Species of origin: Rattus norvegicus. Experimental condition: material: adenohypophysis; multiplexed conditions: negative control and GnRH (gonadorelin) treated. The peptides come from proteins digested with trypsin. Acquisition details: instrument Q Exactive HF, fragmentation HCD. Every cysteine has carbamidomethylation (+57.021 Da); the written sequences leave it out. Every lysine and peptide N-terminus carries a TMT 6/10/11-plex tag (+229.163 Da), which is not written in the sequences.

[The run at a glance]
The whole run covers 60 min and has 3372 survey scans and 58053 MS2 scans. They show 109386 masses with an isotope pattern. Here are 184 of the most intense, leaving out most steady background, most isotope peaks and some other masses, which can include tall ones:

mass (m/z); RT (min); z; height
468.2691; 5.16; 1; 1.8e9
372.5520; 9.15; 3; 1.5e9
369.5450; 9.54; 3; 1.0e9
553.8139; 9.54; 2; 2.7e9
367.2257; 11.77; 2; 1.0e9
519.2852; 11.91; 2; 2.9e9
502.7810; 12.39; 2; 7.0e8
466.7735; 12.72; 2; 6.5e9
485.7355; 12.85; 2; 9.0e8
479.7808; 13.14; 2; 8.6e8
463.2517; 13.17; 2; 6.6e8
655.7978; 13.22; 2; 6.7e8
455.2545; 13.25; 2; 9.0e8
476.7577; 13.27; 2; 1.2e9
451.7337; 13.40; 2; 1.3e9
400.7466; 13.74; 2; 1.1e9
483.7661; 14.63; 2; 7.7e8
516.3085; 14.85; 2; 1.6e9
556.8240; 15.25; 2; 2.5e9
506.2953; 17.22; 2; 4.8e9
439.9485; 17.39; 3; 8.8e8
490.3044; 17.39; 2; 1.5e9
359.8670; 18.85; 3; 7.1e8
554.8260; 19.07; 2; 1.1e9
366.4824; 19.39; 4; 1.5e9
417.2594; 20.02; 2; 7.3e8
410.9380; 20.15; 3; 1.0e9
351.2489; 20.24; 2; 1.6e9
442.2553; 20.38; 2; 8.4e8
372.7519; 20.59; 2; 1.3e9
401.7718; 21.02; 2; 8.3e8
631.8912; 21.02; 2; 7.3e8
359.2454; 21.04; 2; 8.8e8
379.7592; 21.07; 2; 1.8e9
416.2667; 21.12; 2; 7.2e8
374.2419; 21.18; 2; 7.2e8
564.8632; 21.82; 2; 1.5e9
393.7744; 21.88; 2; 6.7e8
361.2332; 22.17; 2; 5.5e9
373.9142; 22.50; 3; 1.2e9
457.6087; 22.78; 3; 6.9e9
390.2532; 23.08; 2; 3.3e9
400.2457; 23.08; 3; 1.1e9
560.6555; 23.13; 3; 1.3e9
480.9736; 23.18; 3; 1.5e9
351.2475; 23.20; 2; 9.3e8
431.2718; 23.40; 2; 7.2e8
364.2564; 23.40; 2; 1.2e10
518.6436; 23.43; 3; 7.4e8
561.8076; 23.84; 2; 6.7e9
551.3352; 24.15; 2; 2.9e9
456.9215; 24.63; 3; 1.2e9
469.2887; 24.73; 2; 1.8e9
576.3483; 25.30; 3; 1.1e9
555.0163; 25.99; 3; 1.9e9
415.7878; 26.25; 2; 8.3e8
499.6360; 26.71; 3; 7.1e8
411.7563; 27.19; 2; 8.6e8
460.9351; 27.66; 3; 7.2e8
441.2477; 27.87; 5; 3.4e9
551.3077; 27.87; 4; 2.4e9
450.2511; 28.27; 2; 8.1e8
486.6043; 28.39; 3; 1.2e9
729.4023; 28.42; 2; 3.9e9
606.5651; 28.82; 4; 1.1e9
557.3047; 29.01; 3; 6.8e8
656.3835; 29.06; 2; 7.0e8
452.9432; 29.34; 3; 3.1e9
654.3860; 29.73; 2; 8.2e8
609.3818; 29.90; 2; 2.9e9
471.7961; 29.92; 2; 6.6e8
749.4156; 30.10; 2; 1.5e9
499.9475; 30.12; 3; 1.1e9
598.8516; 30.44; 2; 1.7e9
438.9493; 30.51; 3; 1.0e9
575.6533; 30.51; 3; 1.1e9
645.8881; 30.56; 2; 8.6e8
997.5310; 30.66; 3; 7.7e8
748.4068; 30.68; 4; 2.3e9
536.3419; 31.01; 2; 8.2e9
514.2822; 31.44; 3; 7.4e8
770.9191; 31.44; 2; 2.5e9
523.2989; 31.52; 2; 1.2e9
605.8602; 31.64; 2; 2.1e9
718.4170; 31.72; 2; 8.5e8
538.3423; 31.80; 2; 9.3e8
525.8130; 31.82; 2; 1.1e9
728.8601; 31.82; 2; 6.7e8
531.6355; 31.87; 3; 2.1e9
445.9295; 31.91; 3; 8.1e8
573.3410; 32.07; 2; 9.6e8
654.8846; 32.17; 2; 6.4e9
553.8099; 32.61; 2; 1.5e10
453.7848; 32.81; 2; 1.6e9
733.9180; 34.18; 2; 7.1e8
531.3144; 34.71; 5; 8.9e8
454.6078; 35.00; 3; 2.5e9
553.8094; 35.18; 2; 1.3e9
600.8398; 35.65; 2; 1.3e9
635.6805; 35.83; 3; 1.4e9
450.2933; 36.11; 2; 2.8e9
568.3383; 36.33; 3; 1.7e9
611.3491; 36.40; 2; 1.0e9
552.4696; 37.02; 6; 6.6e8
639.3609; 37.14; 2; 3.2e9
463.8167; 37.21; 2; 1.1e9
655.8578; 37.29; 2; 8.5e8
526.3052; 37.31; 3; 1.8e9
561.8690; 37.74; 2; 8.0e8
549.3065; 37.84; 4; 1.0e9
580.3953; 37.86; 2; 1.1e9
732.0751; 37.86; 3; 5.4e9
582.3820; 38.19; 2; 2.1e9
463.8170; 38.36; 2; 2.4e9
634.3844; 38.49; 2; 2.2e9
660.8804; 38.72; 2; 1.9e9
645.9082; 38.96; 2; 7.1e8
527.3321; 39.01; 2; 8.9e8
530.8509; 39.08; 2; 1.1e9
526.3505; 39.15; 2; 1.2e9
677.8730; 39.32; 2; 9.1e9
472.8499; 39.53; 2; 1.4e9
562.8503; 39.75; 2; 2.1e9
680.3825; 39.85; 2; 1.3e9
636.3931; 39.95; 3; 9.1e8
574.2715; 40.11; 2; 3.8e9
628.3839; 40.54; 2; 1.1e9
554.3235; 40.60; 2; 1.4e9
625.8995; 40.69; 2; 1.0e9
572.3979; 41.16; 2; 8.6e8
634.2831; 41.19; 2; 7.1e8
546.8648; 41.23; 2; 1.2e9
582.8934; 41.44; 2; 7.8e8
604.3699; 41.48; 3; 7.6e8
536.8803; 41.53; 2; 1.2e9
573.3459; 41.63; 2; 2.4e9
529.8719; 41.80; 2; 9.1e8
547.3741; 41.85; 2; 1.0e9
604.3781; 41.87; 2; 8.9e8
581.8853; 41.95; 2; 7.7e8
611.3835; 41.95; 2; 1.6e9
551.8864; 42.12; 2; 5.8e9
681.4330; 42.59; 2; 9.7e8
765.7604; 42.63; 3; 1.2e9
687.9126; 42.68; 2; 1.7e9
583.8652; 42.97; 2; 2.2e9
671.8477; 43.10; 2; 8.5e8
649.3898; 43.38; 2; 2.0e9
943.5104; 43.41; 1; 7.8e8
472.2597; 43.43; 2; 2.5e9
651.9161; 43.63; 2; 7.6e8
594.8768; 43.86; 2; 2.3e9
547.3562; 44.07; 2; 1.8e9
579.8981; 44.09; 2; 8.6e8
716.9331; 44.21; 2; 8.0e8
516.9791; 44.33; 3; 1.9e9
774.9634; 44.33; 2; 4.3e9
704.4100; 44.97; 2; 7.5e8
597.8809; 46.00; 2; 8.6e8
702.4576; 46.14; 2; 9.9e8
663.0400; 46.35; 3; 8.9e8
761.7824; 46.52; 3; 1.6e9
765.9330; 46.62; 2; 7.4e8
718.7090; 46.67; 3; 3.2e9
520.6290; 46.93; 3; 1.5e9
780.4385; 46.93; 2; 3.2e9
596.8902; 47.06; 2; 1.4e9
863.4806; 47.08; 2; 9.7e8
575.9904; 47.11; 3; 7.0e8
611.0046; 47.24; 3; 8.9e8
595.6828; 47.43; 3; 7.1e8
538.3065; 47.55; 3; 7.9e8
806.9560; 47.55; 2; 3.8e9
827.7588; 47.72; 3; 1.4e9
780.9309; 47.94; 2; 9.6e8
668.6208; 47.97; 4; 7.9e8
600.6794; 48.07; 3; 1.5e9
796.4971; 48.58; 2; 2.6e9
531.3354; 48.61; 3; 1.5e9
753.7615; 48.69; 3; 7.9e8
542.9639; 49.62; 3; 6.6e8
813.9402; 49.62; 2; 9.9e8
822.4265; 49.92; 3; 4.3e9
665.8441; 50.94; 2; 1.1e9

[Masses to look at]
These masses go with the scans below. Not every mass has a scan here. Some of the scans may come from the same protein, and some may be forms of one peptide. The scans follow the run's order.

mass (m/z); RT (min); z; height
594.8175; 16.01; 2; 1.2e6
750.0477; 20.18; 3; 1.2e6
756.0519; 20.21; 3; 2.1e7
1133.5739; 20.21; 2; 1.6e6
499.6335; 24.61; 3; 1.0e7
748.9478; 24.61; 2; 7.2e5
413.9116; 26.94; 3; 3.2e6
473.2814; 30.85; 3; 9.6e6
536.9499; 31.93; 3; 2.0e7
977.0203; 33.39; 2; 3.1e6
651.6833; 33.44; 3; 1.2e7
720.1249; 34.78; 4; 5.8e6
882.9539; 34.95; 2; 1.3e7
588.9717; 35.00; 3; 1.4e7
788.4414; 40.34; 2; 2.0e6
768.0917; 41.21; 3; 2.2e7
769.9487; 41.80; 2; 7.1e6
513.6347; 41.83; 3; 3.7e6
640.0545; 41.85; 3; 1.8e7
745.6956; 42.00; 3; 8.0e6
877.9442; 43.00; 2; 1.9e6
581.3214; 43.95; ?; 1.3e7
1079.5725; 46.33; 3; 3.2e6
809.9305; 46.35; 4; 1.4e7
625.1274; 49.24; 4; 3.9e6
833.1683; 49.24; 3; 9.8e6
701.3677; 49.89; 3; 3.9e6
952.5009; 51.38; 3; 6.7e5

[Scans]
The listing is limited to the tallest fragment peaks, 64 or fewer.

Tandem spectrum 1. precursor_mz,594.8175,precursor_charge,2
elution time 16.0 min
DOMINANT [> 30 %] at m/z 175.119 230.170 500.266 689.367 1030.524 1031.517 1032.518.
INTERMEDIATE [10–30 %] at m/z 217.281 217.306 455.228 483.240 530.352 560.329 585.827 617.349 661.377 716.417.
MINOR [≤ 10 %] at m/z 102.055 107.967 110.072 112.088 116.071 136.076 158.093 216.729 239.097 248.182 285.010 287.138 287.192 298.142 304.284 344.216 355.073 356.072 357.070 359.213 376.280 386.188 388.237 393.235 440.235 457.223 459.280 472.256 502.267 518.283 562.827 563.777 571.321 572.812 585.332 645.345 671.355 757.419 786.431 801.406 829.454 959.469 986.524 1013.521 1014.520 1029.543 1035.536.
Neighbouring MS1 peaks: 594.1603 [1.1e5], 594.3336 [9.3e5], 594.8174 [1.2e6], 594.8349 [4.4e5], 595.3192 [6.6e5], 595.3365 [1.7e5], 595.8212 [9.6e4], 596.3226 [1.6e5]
Peak annotations:
mz,ion
102.055,immonium E
112.088,immonium R-NH3
158.093,y1-NH3
175.119,y1
230.170,tag ion
287.192,b1
386.188,y3-NH3
388.237,b2
459.280,b3
483.240,y4-NH3
500.266,y4
560.329,b4
661.377,a5
671.355,b5-H2O
689.367,b5
786.431,b6
801.406,y7
986.524,a8
1014.520,b8
Top hit: GTATEPPMR
Assignment confidence: very high
From: CTTNBP2 N-terminal like (Cttnbp2nl, A0ABK0LXY2)

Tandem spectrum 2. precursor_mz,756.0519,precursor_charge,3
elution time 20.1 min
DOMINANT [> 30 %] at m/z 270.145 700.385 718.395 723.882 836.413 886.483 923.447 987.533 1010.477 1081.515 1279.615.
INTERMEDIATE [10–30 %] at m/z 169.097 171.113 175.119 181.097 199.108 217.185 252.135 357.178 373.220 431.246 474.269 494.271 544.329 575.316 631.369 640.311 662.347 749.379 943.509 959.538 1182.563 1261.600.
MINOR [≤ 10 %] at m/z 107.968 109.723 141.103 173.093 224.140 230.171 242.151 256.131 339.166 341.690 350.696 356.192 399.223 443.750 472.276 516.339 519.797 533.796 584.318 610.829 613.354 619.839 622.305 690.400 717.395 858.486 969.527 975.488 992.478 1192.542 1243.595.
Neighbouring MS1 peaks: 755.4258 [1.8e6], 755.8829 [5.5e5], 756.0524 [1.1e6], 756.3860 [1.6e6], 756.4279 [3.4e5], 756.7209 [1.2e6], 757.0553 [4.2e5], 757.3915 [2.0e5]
Peak annotations:
mz,ion
141.103,int(PA-CO)
169.097,int(PA)
171.113,int(TP-CO)
173.093,int(AT)
175.119,y1
181.097,int(TP-H2O)
199.108,int(TP)
230.171,tag ion
252.135,int(PAT-H2O)
256.131,int(SPA)
270.145,int(PAT)
356.192,y3-NH3
357.178,int(SPAT)
373.220,y3
431.246,b2
474.269,y4
516.339,a3
544.329,b3
575.316,y5
613.354,b4-H2O
631.369,b4
640.311,y13++
662.347,y6
690.400,a5
700.385,b5-H2O
718.395,b5
749.379,y7
836.413,y8
858.486,a7
886.483,b7
923.447,y9
959.538,a8
969.527,b8-H2O
987.533,b8
1010.477,y10
1081.515,y11
1182.563,y12
1261.600,y13-H2O
1279.615,y13
Top hit: SNISSPATPTASSSSSTTPTR
Assignment confidence: very high
From: TP53-binding protein 1 (Tp53bp1, F1M842)

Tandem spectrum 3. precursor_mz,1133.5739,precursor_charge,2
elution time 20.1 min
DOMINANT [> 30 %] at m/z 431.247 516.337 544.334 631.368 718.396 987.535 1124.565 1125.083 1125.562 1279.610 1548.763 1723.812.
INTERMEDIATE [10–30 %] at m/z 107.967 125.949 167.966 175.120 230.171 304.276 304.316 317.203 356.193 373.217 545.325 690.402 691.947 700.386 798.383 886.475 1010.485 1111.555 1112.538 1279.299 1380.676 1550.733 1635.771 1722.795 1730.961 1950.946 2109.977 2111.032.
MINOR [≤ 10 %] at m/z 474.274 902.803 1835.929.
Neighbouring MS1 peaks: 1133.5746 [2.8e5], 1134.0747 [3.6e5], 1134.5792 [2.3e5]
Same neutral mass as scan 2, at another charge and at about the same time. The peaks in common include that scan's b5, b7, b8, y1, y3, y4, y10 and y13.
Peak annotations:
mz,ion
175.120,y1
230.171,tag ion
317.203,b1
356.193,y3-NH3
373.217,y3
431.247,b2
474.274,y4
516.337,a3
544.334,b3
631.368,b4
690.402,a5
700.386,b5-H2O
718.396,b5
886.475,b7
987.535,b8
1010.485,y10
1124.565,parent-H2O++
1279.610,y13
1380.676,y14
1548.763,y16
1635.771,y17
1722.795,y18
1723.812,y18 iso1
1835.929,y19
Top hit: SNISSPATPTASSSSSTTPTR
Assignment confidence: very high
From: TP53-binding protein 1 (Tp53bp1, F1M842)

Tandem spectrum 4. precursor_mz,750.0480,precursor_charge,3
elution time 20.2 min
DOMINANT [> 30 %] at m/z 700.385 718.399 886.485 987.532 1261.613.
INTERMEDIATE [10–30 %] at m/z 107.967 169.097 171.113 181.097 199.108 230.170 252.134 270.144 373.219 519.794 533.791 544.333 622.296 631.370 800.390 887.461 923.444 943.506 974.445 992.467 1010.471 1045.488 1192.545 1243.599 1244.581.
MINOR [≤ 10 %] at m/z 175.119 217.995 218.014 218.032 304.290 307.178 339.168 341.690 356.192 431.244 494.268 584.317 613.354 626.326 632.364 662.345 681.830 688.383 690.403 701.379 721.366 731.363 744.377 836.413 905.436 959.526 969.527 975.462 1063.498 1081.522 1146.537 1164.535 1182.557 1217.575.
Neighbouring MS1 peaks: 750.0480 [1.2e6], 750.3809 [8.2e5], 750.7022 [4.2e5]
Relative to scan 3, this peptide measures about 18.01 Da lighter. Recurring here: that scan's b3, b4, b5, b7, b8, y1, y3 and y10. Moved by the same mass: that scan's y13 to 1261.613.
Peak annotations:
mz,ion
169.097,int(PA)
171.113,int(TP-CO)
175.119,y1
181.097,int(PT(-h2o))
199.108,int(TP)
230.170,tag ion
252.134,int(PT(-h2o)A)
270.144,int(PAT)
339.168,int(PT(-h2o)AS)
356.192,y3-NH3
373.219,y3
431.244,b2
544.333,b3
613.354,b4-H2O
622.296,y13-H2O++
631.370,b4
662.345,y6
681.830,y14++
690.403,a5
700.385,b5-H2O
701.379,b5-NH3
718.399,b5
731.363,y7-H2O
744.377,parent-NH3+++
800.390,y17-H2O++
836.413,y8
886.485,b7
905.436,y9-H2O
923.444,y9
969.527,b8-H2O
987.532,b8
992.467,y10-H2O
1010.471,y10
1063.498,y11-H2O
1081.522,y11
1146.537,y12-H2O
1164.535,y12
1243.599,y13-H2O
1244.581,y13-NH3
1261.613,y13
Top hit: SNISSPATPT(-h2o)ASSSSSTTPTR
Assignment confidence: low
Also possible: SNISSPATPTAS(-h2o)SSSSTTPTR, very low
From: TP53-binding protein 1 (Tp53bp1, F1M842), if the peptide is right

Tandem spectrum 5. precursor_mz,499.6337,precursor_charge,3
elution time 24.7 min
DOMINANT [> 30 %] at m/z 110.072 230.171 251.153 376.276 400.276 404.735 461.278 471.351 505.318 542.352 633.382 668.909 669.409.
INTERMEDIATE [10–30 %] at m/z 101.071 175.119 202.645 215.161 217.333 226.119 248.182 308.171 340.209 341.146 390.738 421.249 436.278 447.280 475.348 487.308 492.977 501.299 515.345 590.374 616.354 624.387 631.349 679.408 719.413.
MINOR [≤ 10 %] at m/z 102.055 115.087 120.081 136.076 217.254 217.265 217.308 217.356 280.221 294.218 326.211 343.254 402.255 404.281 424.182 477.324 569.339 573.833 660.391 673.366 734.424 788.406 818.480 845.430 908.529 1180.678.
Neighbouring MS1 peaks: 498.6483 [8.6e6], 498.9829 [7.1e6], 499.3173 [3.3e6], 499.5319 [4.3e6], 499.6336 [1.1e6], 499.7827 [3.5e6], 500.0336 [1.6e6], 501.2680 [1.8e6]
Peak annotations:
mz,ion
101.071,immonium Q
102.055,immonium E
110.072,immonium H
230.171,tag ion
340.209,b4++
343.254,b1
376.276,y1
475.348,y2
542.352,b3
590.374,y3
679.408,b4
719.413,y4
818.480,y5
Top hit: IAQHVEDVK
Assignment confidence: very high
From: Syntaxin-2 (Stx2, P50279)

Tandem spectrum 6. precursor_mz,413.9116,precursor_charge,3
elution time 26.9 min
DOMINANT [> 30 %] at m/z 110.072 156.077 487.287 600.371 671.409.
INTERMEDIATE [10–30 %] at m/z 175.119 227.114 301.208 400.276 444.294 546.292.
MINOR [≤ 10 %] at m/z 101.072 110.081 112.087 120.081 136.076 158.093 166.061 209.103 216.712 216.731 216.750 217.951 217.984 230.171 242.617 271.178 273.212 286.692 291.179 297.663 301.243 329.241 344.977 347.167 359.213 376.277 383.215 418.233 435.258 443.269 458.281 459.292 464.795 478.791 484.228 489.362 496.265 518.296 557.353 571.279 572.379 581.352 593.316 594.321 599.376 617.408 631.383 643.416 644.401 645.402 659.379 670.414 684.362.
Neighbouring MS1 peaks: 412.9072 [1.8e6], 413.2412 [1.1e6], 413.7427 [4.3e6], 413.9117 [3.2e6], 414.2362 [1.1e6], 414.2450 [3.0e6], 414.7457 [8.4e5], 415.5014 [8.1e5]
Peak annotations:
mz,ion
101.072,immonium Q
110.072,immonium H
112.087,immonium R-NH3
158.093,y1-NH3
175.119,y1
230.171,tag ion
271.178,y2-NH3
291.179,y5++
418.233,b2
444.294,y4
518.296,a3
546.292,b3
581.352,y5
631.383,a4
659.379,b4
Top hit: GMQLHGVLR
Assignment confidence: very high
From: Extended synaptotagmin-1 (Esyt1, Q9Z1X1)

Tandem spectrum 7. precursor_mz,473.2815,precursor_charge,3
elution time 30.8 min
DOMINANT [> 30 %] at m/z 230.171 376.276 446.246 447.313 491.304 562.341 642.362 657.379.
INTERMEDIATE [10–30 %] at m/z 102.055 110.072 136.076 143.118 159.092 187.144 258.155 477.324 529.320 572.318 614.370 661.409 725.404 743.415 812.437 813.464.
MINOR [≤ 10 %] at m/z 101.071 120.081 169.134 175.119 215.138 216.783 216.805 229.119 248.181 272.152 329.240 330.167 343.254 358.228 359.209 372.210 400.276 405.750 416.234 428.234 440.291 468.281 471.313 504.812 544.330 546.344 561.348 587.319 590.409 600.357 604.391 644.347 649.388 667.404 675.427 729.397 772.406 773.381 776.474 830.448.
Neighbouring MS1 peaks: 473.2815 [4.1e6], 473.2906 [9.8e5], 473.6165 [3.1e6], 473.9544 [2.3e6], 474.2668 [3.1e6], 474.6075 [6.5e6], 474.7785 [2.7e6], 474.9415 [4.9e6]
Peak annotations:
mz,ion
102.055,immonium E
187.144,int(TL-CO)
215.138,int(TL)
229.119,int(LD)
230.171,tag ion
330.167,int(TLD)
359.209,b1
376.276,y1
428.234,b2-H2O
446.246,b2
447.313,y2
544.330,y3-H2O
562.341,y3
614.370,a4
642.362,b4
675.427,y4
725.404,b5-H2O
743.415,b5
776.474,y5
Top hit: ESPVTLDAK
Assignment confidence: very high
From: TP53-binding protein 1 (Tp53bp1, F1M842)

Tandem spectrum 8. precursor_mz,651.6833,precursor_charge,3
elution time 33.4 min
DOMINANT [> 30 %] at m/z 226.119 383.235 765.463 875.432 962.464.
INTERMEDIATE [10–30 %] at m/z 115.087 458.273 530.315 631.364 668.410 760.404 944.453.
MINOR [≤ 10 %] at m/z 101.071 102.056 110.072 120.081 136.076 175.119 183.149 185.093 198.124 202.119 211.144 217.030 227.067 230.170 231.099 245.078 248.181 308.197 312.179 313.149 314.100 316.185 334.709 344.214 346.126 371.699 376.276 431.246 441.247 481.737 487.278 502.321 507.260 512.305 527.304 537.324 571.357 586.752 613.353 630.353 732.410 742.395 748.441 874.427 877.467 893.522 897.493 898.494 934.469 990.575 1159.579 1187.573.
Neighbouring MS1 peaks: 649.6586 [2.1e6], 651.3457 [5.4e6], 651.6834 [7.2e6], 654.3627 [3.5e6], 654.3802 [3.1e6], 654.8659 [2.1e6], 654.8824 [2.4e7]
Peak annotations:
mz,ion
101.071,immonium Q
102.056,immonium E
175.119,y1
183.149,int(PL-CO)
185.093,int(SP)
198.124,int(PQ-CO)
211.144,int(PL)
226.119,int(PQ)
227.067,int(ED-H2O)
230.170,tag ion
231.099,int(TE)
245.078,int(ED)
308.197,int(PPL)
313.149,int(SPQ)
334.709,y6++
344.214,b1
346.126,int(TED)
383.235,y7++
431.246,b2
441.247,y4-NH3
458.273,y4
487.278,y9-NH3++
502.321,a3
512.305,b3-H2O
530.315,b3
571.357,y5
613.353,b4-H2O
631.364,b4
668.410,y6
732.410,a5
742.395,b5-H2O
748.441,y7-NH3
760.404,b5
765.463,y7
875.432,b6
893.522,y8
934.469,a7
944.453,b7-H2O
962.464,b7
990.575,y9
1159.579,a9
1187.573,b9
Top hit: NSVTEDSPQPPLPSVR via the M+1 peak
Assignment confidence: very high
From: TP53-binding protein 1 (Tp53bp1, F1M842)

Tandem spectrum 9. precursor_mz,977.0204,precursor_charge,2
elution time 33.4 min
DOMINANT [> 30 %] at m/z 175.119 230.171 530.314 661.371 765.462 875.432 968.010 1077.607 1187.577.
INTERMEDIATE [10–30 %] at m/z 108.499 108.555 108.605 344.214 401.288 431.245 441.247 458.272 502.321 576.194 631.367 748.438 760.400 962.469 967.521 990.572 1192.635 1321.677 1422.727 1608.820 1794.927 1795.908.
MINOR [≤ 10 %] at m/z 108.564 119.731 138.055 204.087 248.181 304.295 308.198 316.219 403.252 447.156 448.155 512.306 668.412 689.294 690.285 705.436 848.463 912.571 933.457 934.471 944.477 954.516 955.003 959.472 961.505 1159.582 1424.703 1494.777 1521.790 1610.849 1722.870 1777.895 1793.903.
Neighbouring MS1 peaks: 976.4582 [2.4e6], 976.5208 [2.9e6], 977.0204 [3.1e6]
Peak annotations:
mz,ion
175.119,y1
230.171,tag ion
308.198,int(PPL)
316.219,a1
344.214,b1
403.252,a2
431.245,b2
441.247,y4-NH3
458.272,y4
502.321,a3
512.306,b3-H2O
530.314,b3
631.367,b4
668.412,y6
748.438,y7-NH3
760.400,b5
765.462,y7
875.432,b6
934.471,a7
962.469,b7
967.521,parent-H2O++
968.010,parent-NH3++
990.572,y9
1077.607,y10
1159.582,a9
1187.577,b9
1192.635,y11
1321.677,y12
1422.727,y13
1494.777,b12
1521.790,y14
1608.820,y15
Top hit: NSVTEDSPQPPLPSVR via the M+1 peak
Assignment confidence: very high
From: TP53-binding protein 1 (Tp53bp1, F1M842)

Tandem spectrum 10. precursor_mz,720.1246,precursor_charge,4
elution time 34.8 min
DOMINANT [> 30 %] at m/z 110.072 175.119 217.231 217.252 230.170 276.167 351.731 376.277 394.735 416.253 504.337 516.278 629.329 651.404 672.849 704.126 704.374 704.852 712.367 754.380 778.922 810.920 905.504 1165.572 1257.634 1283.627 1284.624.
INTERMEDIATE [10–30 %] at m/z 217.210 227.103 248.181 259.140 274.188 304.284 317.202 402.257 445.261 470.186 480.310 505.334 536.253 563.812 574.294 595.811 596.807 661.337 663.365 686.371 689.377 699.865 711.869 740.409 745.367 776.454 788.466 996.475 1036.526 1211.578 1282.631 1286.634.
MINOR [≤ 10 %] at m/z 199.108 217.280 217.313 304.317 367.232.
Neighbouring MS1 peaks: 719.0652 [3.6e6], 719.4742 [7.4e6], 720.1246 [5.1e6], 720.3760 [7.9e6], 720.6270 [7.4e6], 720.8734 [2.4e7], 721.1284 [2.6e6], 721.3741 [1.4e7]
Peak annotations:
mz,ion
110.072,immonium H
199.108,int(EP-CO)
227.103,int(EP)
230.170,tag ion
351.731,b2++
376.277,y1
394.735,y4++
416.253,b3++
470.186,int(PEGGE)
504.337,y2
516.278,y7++
595.811,b6++
629.329,y9++
651.404,y3
661.337,b7++
704.126,parent-CH4SO++++
704.374,parent-CH4SO++++ iso1
704.852,b8++
745.367,b9-H2O++
754.380,b9++
778.922,y12++
788.466,y4
810.920,b10++
1036.526,b15-H2O++
1257.634,y9
Top hit: KDEPM(ox)DMSVIPEGGEHFQK
Assignment confidence: high
From: TP53-binding protein 1 (Tp53bp1, F1M842)

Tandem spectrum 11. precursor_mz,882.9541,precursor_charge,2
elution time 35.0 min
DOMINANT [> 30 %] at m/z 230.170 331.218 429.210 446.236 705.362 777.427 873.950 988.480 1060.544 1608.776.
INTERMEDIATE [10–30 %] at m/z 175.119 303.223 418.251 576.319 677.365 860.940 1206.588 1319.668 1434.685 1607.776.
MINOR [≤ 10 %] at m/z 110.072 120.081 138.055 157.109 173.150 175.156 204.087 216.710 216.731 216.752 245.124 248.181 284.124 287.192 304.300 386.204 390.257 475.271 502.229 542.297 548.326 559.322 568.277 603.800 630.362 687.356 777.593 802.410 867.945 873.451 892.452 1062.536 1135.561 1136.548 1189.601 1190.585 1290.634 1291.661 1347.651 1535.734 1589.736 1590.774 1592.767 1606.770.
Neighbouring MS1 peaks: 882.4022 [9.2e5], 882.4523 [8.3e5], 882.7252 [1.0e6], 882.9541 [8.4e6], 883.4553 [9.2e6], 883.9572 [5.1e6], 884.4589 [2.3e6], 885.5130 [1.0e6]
Peak annotations:
mz,ion
120.081,immonium F
157.109,y1-H2O
175.119,y1
230.170,tag ion
245.124,y2-NH3
284.124,int(PAD)
303.223,a1
331.218,b1
390.257,a2
418.251,b2
429.210,y4-NH3
446.236,y4
475.271,b3
502.229,int(PADFA)
542.297,y5-NH3
548.326,a4
559.322,y5
576.319,b4
630.362,y6
677.365,a5
687.356,b5-H2O
705.362,b5
777.427,y7
802.410,b6
873.451,b7
873.950,parent-H2O++
892.452,y8
988.480,b8
1060.544,y10
1206.588,b10
1290.634,y12
1319.668,b11
1347.651,y13
1434.685,y14
1590.774,b14
Top hit: TSGTEPADFALPSSR
Assignment confidence: very high
From: TP53-binding protein 1 (Tp53bp1, F1M842)

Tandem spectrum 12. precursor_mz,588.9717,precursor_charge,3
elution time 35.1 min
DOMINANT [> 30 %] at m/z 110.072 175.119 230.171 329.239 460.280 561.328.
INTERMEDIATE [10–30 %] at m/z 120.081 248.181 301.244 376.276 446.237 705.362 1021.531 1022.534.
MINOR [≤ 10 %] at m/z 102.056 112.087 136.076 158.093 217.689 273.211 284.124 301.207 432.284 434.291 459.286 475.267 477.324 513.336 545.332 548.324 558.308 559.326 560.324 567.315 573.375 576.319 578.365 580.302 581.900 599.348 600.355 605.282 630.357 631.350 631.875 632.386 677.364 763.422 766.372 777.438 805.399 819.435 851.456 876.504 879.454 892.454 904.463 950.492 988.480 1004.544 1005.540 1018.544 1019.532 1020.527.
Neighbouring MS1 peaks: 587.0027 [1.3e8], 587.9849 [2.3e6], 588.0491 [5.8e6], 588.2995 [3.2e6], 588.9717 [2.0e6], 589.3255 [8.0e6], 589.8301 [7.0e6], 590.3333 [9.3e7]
Same neutral mass as scan 11, in a different charge state and at about the same time. Shared peaks include that scan's b4, b5, b8, y1, y4, y5, y6 and y8.
Peak annotations:
mz,ion
102.056,immonium E
112.087,immonium R-NH3
120.081,immonium F
158.093,y1-NH3
175.119,y1
230.171,tag ion
446.237,y4
475.267,b3
548.324,a4
558.308,b4-H2O
559.326,y5
576.319,b4
630.357,y6
677.364,a5
705.362,b5
892.454,y8
988.480,b8
Top hit: TSGTEPADFALPSSR
Assignment confidence: very high
From: TP53-binding protein 1 (Tp53bp1, F1M842)

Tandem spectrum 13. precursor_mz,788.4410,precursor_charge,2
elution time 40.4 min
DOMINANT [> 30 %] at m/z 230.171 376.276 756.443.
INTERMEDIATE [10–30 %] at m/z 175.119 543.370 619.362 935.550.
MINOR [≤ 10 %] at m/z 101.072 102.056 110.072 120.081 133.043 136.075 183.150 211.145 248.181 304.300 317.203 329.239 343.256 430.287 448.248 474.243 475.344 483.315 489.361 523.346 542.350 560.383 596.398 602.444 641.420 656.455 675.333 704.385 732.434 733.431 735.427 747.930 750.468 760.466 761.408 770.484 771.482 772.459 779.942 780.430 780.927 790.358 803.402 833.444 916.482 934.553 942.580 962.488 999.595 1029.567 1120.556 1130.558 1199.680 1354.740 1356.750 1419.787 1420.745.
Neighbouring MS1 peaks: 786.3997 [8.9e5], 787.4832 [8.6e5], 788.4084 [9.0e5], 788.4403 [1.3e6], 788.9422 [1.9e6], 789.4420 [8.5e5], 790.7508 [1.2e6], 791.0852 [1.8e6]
Peak annotations:
mz,ion
101.072,immonium Q
102.056,immonium E
175.119,y1
230.171,tag ion
448.248,b2
474.243,y4
483.315,b3-CH4SO
596.398,b4-CH4SO
756.443,parent-CH4SO++
779.942,parent-NH3++
803.402,y7
916.482,y8
1029.567,y9
1199.680,y11
Top hit: M(ox)AVILSLEQGNR
Assignment confidence: high
From: TP53-binding protein 1 (Tp53bp1, F1M842)

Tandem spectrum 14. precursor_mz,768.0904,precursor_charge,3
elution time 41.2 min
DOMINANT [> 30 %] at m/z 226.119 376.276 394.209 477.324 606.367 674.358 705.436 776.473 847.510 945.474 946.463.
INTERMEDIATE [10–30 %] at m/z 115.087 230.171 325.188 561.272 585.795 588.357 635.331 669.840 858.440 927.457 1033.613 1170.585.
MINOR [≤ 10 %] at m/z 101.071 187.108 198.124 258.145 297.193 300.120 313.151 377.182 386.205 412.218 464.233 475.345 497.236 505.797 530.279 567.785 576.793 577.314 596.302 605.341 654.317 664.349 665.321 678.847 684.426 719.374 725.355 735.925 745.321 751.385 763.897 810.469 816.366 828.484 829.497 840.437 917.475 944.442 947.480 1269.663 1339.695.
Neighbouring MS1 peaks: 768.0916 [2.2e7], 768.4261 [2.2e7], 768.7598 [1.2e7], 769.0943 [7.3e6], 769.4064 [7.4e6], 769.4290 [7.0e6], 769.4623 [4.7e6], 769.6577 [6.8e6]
Peak annotations:
mz,ion
101.071,immonium Q
187.108,int(VS)
198.124,int(PQ-CO)
226.119,int(PQ)
230.171,tag ion
258.145,int(SVA)
313.151,int(SPQ)
325.188,int(PQV)
376.276,y1
412.218,int(SPQV)
477.324,y2
497.236,int(PSSPQ)
561.272,b3
588.357,y3-H2O
596.302,int(PSSPQV)
606.367,y3
674.358,b4
705.436,y4
776.473,y5
829.497,y6-H2O
840.437,b6-H2O
847.510,y6
858.440,b6
917.475,a7
927.457,b7-H2O
945.474,b7
1033.613,y8
1170.585,b9
1269.663,b10
Top hit: SEDLPSSPQVSVAAVETK
Assignment confidence: very high
From: TP53-binding protein 1 (Tp53bp1, F1M842)

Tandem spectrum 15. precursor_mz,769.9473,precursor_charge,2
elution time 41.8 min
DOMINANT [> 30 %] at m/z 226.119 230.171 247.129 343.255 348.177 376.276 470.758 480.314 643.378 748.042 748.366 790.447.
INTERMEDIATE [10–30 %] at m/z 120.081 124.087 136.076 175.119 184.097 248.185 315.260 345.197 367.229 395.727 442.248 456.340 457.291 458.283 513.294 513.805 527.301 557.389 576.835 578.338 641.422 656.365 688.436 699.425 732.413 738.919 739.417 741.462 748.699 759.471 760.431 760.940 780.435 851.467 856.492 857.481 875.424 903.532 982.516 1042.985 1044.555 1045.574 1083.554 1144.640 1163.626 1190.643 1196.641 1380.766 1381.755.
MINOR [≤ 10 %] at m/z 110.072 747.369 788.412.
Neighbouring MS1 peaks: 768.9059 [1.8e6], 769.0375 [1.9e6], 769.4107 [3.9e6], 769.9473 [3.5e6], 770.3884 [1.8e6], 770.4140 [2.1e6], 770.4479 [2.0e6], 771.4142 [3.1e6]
Peak annotations:
mz,ion
230.171,tag ion
315.260,a1
343.255,b1
376.276,y1
456.340,b2
557.389,b3
578.338,y3
688.436,b4
741.462,b5-H2O
759.471,b5
760.940,parent-H2O++
780.435,y5
851.467,y6
982.516,y7
1083.554,y8
1163.626,b9
1196.641,y9
Top hit: LLTMATTSDK
Assignment confidence: very high
From: TP53-binding protein 1 (Tp53bp1, F1M842)

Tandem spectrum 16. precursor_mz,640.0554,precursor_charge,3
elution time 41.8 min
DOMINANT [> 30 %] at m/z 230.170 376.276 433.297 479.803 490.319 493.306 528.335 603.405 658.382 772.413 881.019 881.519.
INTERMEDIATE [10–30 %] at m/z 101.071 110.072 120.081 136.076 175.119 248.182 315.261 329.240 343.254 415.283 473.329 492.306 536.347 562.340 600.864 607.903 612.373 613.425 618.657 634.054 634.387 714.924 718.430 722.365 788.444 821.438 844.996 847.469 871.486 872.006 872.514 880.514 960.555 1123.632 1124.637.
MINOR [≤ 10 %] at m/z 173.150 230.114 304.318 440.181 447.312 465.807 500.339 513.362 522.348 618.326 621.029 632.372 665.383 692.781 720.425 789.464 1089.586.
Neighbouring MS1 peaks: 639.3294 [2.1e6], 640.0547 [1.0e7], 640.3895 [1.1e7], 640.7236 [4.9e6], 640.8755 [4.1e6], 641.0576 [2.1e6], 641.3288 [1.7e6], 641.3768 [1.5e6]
Peak annotations:
mz,ion
230.170,tag ion
315.261,a1
343.254,b1
376.276,y1
415.283,b3++
479.803,b4++
490.319,y2
536.347,b5++
600.864,b6++
603.405,y3
634.054,parent-H2O+++
634.387,parent-NH3+++
658.382,b7++
714.924,b8++
718.430,y4
788.444,y9++
847.469,y5
960.555,y6
1089.586,y7
Top hit: IKEELEDLNK
Assignment confidence: very high
From: Syntaxin-2 (Stx2, P50279)

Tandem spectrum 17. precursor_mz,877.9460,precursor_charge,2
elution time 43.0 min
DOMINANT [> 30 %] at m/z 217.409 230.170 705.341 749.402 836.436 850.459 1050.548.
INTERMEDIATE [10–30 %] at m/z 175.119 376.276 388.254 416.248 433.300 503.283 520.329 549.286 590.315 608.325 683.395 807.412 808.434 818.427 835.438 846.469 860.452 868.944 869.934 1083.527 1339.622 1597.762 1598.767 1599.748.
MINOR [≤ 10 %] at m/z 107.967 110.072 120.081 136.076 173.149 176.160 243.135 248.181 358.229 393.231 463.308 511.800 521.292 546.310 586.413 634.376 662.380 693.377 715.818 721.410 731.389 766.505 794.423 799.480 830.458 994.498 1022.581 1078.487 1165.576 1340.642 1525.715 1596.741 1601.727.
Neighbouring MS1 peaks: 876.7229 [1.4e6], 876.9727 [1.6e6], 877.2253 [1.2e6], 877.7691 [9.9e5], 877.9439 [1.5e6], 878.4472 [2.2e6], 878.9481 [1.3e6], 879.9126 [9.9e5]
Peak annotations:
mz,ion
120.081,immonium F
136.076,immonium Y
230.170,tag ion
376.276,y1
388.254,a1
416.248,b1
433.300,y2
503.283,b2
520.329,y3
590.315,b3
683.395,y4
705.341,b4
830.458,y5
868.944,parent-H2O++
1050.548,y7
1165.576,y8
Top hit: WSSN(deam)GYFYSGK
Assignment confidence: very high
From: TP53-binding protein 1 (Tp53bp1, F1M842)

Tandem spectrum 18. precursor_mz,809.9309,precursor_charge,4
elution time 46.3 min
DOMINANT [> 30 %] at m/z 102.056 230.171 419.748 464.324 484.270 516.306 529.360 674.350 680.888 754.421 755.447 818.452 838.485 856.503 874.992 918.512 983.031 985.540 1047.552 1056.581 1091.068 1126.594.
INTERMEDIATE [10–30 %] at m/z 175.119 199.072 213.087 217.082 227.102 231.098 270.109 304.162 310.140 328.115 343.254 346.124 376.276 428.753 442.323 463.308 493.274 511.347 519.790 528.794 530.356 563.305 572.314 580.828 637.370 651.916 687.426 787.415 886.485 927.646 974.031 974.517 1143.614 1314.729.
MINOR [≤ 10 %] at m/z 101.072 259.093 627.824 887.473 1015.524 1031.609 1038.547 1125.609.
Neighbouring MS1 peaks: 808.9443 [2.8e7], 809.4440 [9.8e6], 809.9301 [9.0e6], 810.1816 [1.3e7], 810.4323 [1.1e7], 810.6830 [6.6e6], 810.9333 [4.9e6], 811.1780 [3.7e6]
Peak annotations:
mz,ion
101.072,immonium Q
102.056,immonium E
175.119,y1
199.072,int(SE-H2O)
213.087,int(ET-H2O)
217.082,int(SE)
227.102,int(PE)
230.171,tag ion
231.098,int(ET)
259.093,int(EE)
304.162,y2
328.115,int(SEE-H2O)
343.254,b1
346.124,int(SEE)
442.323,b2
511.347,b3-H2O
516.306,y7++
529.360,b3
572.314,y8-NH3++
580.828,y8++
637.370,y9++
674.350,y6
680.888,y10++
687.426,int(SLEK)
754.421,y11++
755.447,b5
818.452,y12++
838.485,b6-H2O
856.503,b6
874.992,y13++
918.512,y14++
974.031,y15-H2O++
974.517,y15-NH3++
983.031,y15++
985.540,b7
1031.609,y7
1047.552,y16++
1056.581,b8
1091.068,y17++
1125.609,b9-H2O
1126.594,y18++
1143.614,b9
Top hit: LVSPETEASEESLQFSLEKPTTAER
Assignment confidence: very high
From: TP53-binding protein 1 (Tp53bp1, F1M842)

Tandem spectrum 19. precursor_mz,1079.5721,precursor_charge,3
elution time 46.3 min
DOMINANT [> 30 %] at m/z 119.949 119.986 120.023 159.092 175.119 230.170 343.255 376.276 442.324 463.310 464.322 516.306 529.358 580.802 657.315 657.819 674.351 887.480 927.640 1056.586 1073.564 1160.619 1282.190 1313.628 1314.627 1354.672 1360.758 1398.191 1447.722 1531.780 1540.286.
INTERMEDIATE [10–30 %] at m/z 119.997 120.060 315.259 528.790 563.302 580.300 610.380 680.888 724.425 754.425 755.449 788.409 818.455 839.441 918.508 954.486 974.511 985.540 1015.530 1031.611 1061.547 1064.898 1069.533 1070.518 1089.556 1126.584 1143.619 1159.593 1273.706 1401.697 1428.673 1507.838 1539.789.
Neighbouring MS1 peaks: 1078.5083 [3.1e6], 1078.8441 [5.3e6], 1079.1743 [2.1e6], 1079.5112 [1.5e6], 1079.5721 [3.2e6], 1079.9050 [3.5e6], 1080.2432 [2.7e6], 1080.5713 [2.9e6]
The same neutral mass as scan 18, in a different charge state and at about the same time. Recurring here: scan 18's y6, y7, y7++, y10++, y11++, y12++, y14++ and y18++.
Peak annotations:
mz,ion
175.119,y1
230.170,tag ion
315.259,a1
343.255,b1
442.324,b2
516.306,y7++
529.358,b3
657.315,y6-NH3
674.351,y6
680.888,y10++
754.425,y11++
755.449,b5
818.455,y12++
918.508,y14++
974.511,y15-NH3++
985.540,b7
1031.611,y7
1056.586,b8
1073.564,parent-H2O+++
1126.584,y18++
1143.619,b9
1282.190,b19++
1354.672,y22++
1360.758,y10
1398.191,y23++
1401.697,b11
1447.722,y24++
1507.838,y11
1531.780,b24++
Top hit: LVSPETEASEESLQFSLEKPTTAER
Assignment confidence: very high
From: TP53-binding protein 1 (Tp53bp1, F1M842)
Another precursor seems to contribute: TSQQNVSNASEGSTWNPFDDDNFSK/3 at m/z 1078.51, with y1 376.276, y2 463.310, y3 610.380, y4 724.425, b5 788.409, y5 839.441, b6 887.480, b9 1159.593, y9 1313.628

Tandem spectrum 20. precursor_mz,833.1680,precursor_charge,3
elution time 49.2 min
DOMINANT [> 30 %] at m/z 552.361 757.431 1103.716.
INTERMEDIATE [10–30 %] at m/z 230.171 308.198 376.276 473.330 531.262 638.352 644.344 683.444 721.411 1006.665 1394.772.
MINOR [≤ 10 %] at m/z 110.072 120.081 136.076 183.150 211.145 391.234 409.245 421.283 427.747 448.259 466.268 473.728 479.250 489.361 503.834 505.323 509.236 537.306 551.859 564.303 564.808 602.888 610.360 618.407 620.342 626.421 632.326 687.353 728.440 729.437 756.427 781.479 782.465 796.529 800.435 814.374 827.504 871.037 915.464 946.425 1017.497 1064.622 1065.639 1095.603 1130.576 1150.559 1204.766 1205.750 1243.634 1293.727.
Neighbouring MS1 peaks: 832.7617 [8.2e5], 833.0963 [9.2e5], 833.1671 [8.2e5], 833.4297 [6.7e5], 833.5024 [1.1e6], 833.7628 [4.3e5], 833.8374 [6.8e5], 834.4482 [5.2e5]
Peak annotations:
mz,ion
110.072,immonium H
183.150,int(IP-CO)
211.145,int(IP)
230.171,tag ion
308.198,int(IPP)
376.276,y1
409.245,int(PPLT)
421.283,int(IIPP)
466.268,int(PPLTG)
489.361,y2
503.834,y7++
531.262,b3
537.306,int(PPLTGA)
552.361,y8++
602.888,y9++
626.421,y3
644.344,b4
683.444,y4
729.437,a5
757.431,b5
796.529,y5
871.037,y15++
1006.665,y7
1064.622,b8
1103.716,y8
1204.766,y9
1293.727,b11
1394.772,b12
Top hit: EGDIIPPLTGATPPLIGHLK
Assignment confidence: very high
From: TP53-binding protein 1 (Tp53bp1, F1M842)
Another precursor seems to contribute: EAADAIDAEGASAPLMELLHSR/3 at m/z 832.76, with b5 687.353, b6 800.435, b7 915.464, y9 1095.603

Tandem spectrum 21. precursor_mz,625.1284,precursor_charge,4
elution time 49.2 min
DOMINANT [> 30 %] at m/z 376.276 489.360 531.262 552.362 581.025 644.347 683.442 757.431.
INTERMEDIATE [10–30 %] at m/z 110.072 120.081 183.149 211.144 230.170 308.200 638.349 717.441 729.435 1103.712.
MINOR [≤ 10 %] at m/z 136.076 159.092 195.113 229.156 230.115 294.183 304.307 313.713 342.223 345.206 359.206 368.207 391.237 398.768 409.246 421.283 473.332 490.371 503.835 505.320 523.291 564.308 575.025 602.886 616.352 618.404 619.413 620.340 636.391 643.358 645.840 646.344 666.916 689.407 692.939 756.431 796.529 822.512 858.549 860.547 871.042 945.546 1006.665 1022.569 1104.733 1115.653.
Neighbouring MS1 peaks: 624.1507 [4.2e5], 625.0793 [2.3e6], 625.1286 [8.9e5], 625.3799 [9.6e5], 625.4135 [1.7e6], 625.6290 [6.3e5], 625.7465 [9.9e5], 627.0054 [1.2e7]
The same neutral mass as scan 20, at another charge and at about the same time. The peaks in common include that scan's y4, y5, y7, y7++, y8, y8++, y9++ and y15++.
Peak annotations:
mz,ion
110.072,immonium H
183.149,int(IP-CO)
195.113,int(PP)
211.144,int(IP)
230.115,int(TGA)
230.170,tag ion
308.200,int(IPP)
313.713,y3++
342.223,y4++
376.276,y1
398.768,y5++
409.246,int(PPLT)
421.283,int(IIPP)
489.360,y2
503.835,y7++
531.262,b3
552.362,y8++
581.025,y15+++
602.886,y9++
616.352,a4
644.347,b4
666.916,y11++
683.442,y4
717.441,y12++
729.435,a5
757.431,b5
796.529,y5
822.512,y14++
871.042,y15++
1006.665,y7
1103.712,y8
Top hit: EGDIIPPLTGATPPLIGHLK
Assignment confidence: very high
From: TP53-binding protein 1 (Tp53bp1, F1M842)

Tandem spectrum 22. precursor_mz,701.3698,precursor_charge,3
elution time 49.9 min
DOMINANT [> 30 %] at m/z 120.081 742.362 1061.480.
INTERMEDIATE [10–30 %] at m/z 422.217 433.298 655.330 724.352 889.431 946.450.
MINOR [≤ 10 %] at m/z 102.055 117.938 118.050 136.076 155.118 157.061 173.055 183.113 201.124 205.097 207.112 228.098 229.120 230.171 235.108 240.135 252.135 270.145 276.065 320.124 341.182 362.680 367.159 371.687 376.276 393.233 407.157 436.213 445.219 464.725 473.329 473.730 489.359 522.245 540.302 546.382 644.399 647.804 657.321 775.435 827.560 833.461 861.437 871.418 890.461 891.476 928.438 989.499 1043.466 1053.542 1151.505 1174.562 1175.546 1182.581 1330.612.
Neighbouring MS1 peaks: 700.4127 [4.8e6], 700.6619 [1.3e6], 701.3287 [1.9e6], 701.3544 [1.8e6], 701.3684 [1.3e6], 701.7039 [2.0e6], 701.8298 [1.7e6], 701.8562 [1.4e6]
Peak annotations:
mz,ion
102.055,immonium E
120.081,immonium F
136.076,immonium Y
230.171,tag ion
376.276,y1
433.298,y2
546.382,y3
833.461,b5
871.418,y13-H2O++
1053.542,b7
1182.581,b8
Top hit: LLFDDGYECDVLGK
Assignment confidence: high
From: TP53-binding protein 1 (Tp53bp1, F1M842)

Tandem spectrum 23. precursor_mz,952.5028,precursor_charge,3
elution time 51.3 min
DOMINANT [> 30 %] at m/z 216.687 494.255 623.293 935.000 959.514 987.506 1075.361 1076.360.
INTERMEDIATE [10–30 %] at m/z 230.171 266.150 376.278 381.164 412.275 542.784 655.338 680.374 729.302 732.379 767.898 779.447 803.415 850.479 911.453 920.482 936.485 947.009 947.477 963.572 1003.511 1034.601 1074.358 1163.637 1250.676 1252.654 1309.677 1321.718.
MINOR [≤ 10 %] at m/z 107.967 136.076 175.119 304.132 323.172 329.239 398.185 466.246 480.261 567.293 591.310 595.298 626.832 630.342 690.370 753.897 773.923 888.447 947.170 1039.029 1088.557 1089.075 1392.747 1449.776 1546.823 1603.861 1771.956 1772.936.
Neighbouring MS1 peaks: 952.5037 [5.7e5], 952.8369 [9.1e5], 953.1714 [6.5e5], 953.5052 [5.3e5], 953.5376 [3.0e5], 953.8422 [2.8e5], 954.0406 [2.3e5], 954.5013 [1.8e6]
Peak annotations:
mz,ion
175.119,y1
230.171,tag ion
266.150,int(PPA)
323.172,int(PPAG)
466.246,y4
494.255,b8++
542.784,b9++
567.293,y5
591.310,b10++
626.832,b11++
630.342,b3
655.338,b12++
680.374,y6
732.379,b14++
767.898,b15++
773.923,y16++
779.447,y7
803.415,b16++
850.479,y8
888.447,b7
911.453,b18++
935.000,y20++
959.514,a8
963.572,y9
987.506,b8
1003.511,b20++
1034.601,y10
1039.029,b21++
1088.557,b22++
1163.637,y11
1250.676,y12
1252.654,b11
1309.677,b12
1321.718,y13
1392.747,y14
1449.776,y15
1546.823,y16
1603.861,y17
1771.956,y19
Top hit: ERDGGSGVPPAGPGAASEALAVLTSFGR
Assignment confidence: very high
From: Extended synaptotagmin-1 (Esyt1, Q9Z1X1)

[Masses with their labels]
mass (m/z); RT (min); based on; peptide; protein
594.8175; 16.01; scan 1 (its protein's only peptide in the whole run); GTATEPPMR; Cttnbp2nl (rests on one peptide)
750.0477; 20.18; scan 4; SNISSPATPT(-h2o)ASSSSSTTPTR (uncertain); Tp53bp1, if the peptide is right
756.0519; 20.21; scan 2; SNISSPATPTASSSSSTTPTR; Tp53bp1
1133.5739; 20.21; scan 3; SNISSPATPTASSSSSTTPTR; Tp53bp1
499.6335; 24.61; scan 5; IAQHVEDVK; Stx2
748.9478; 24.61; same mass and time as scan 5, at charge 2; IAQHVEDVK; Stx2
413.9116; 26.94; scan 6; GMQLHGVLR; Esyt1
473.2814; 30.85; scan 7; ESPVTLDAK; Tp53bp1
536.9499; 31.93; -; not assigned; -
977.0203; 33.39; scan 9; NSVTEDSPQPPLPSVR via the M+1 peak; Tp53bp1
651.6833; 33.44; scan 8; NSVTEDSPQPPLPSVR via the M+1 peak; Tp53bp1
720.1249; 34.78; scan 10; KDEPM(ox)DMSVIPEGGEHFQK; Tp53bp1
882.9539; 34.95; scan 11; TSGTEPADFALPSSR; Tp53bp1
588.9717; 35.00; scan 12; TSGTEPADFALPSSR; Tp53bp1
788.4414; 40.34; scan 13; M(ox)AVILSLEQGNR; Tp53bp1
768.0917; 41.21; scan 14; SEDLPSSPQVSVAAVETK; Tp53bp1
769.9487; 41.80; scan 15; LLTMATTSDK; Tp53bp1
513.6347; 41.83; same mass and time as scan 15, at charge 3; LLTMATTSDK; Tp53bp1
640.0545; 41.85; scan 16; IKEELEDLNK; Stx2
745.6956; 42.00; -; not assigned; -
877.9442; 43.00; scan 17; WSSN(deam)GYFYSGK; Tp53bp1
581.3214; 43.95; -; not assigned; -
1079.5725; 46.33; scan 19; LVSPETEASEESLQFSLEKPTTAER; Tp53bp1
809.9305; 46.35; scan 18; LVSPETEASEESLQFSLEKPTTAER; Tp53bp1
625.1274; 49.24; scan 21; EGDIIPPLTGATPPLIGHLK; Tp53bp1
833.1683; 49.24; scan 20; EGDIIPPLTGATPPLIGHLK; Tp53bp1
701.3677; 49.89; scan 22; LLFDDGYECDVLGK; Tp53bp1
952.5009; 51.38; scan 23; ERDGGSGVPPAGPGAASEALAVLTSFGR; Esyt1

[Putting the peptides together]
- Scans 2, 3, 7, 8, 9, 10, 11, 12, 13, 14, 15, 17, 18, 19, 20, 21 and 22: 12 peptides of TP53-binding protein 1 (Tp53bp1, F1M842). These scans cover residues 264-281, 392-410, 825-840, 859-867, 910-929, 990-1014, 1341-1355, 1495-1505, 1517-1530, 1584-1595, 1631-1651 and 1735-1744 of its 1972 residues. Scan 4 may belong here too.
- Scans 5 and 16: 2 peptides of Syntaxin-2 (Stx2, P50279). These scans cover residues 48-56 and 72-81 of its 290 residues.
- Scans 6 and 23: 2 peptides of Extended synaptotagmin-1 (Esyt1, Q9Z1X1). These scans cover residues 25-52 and 228-236 of its 1088 residues.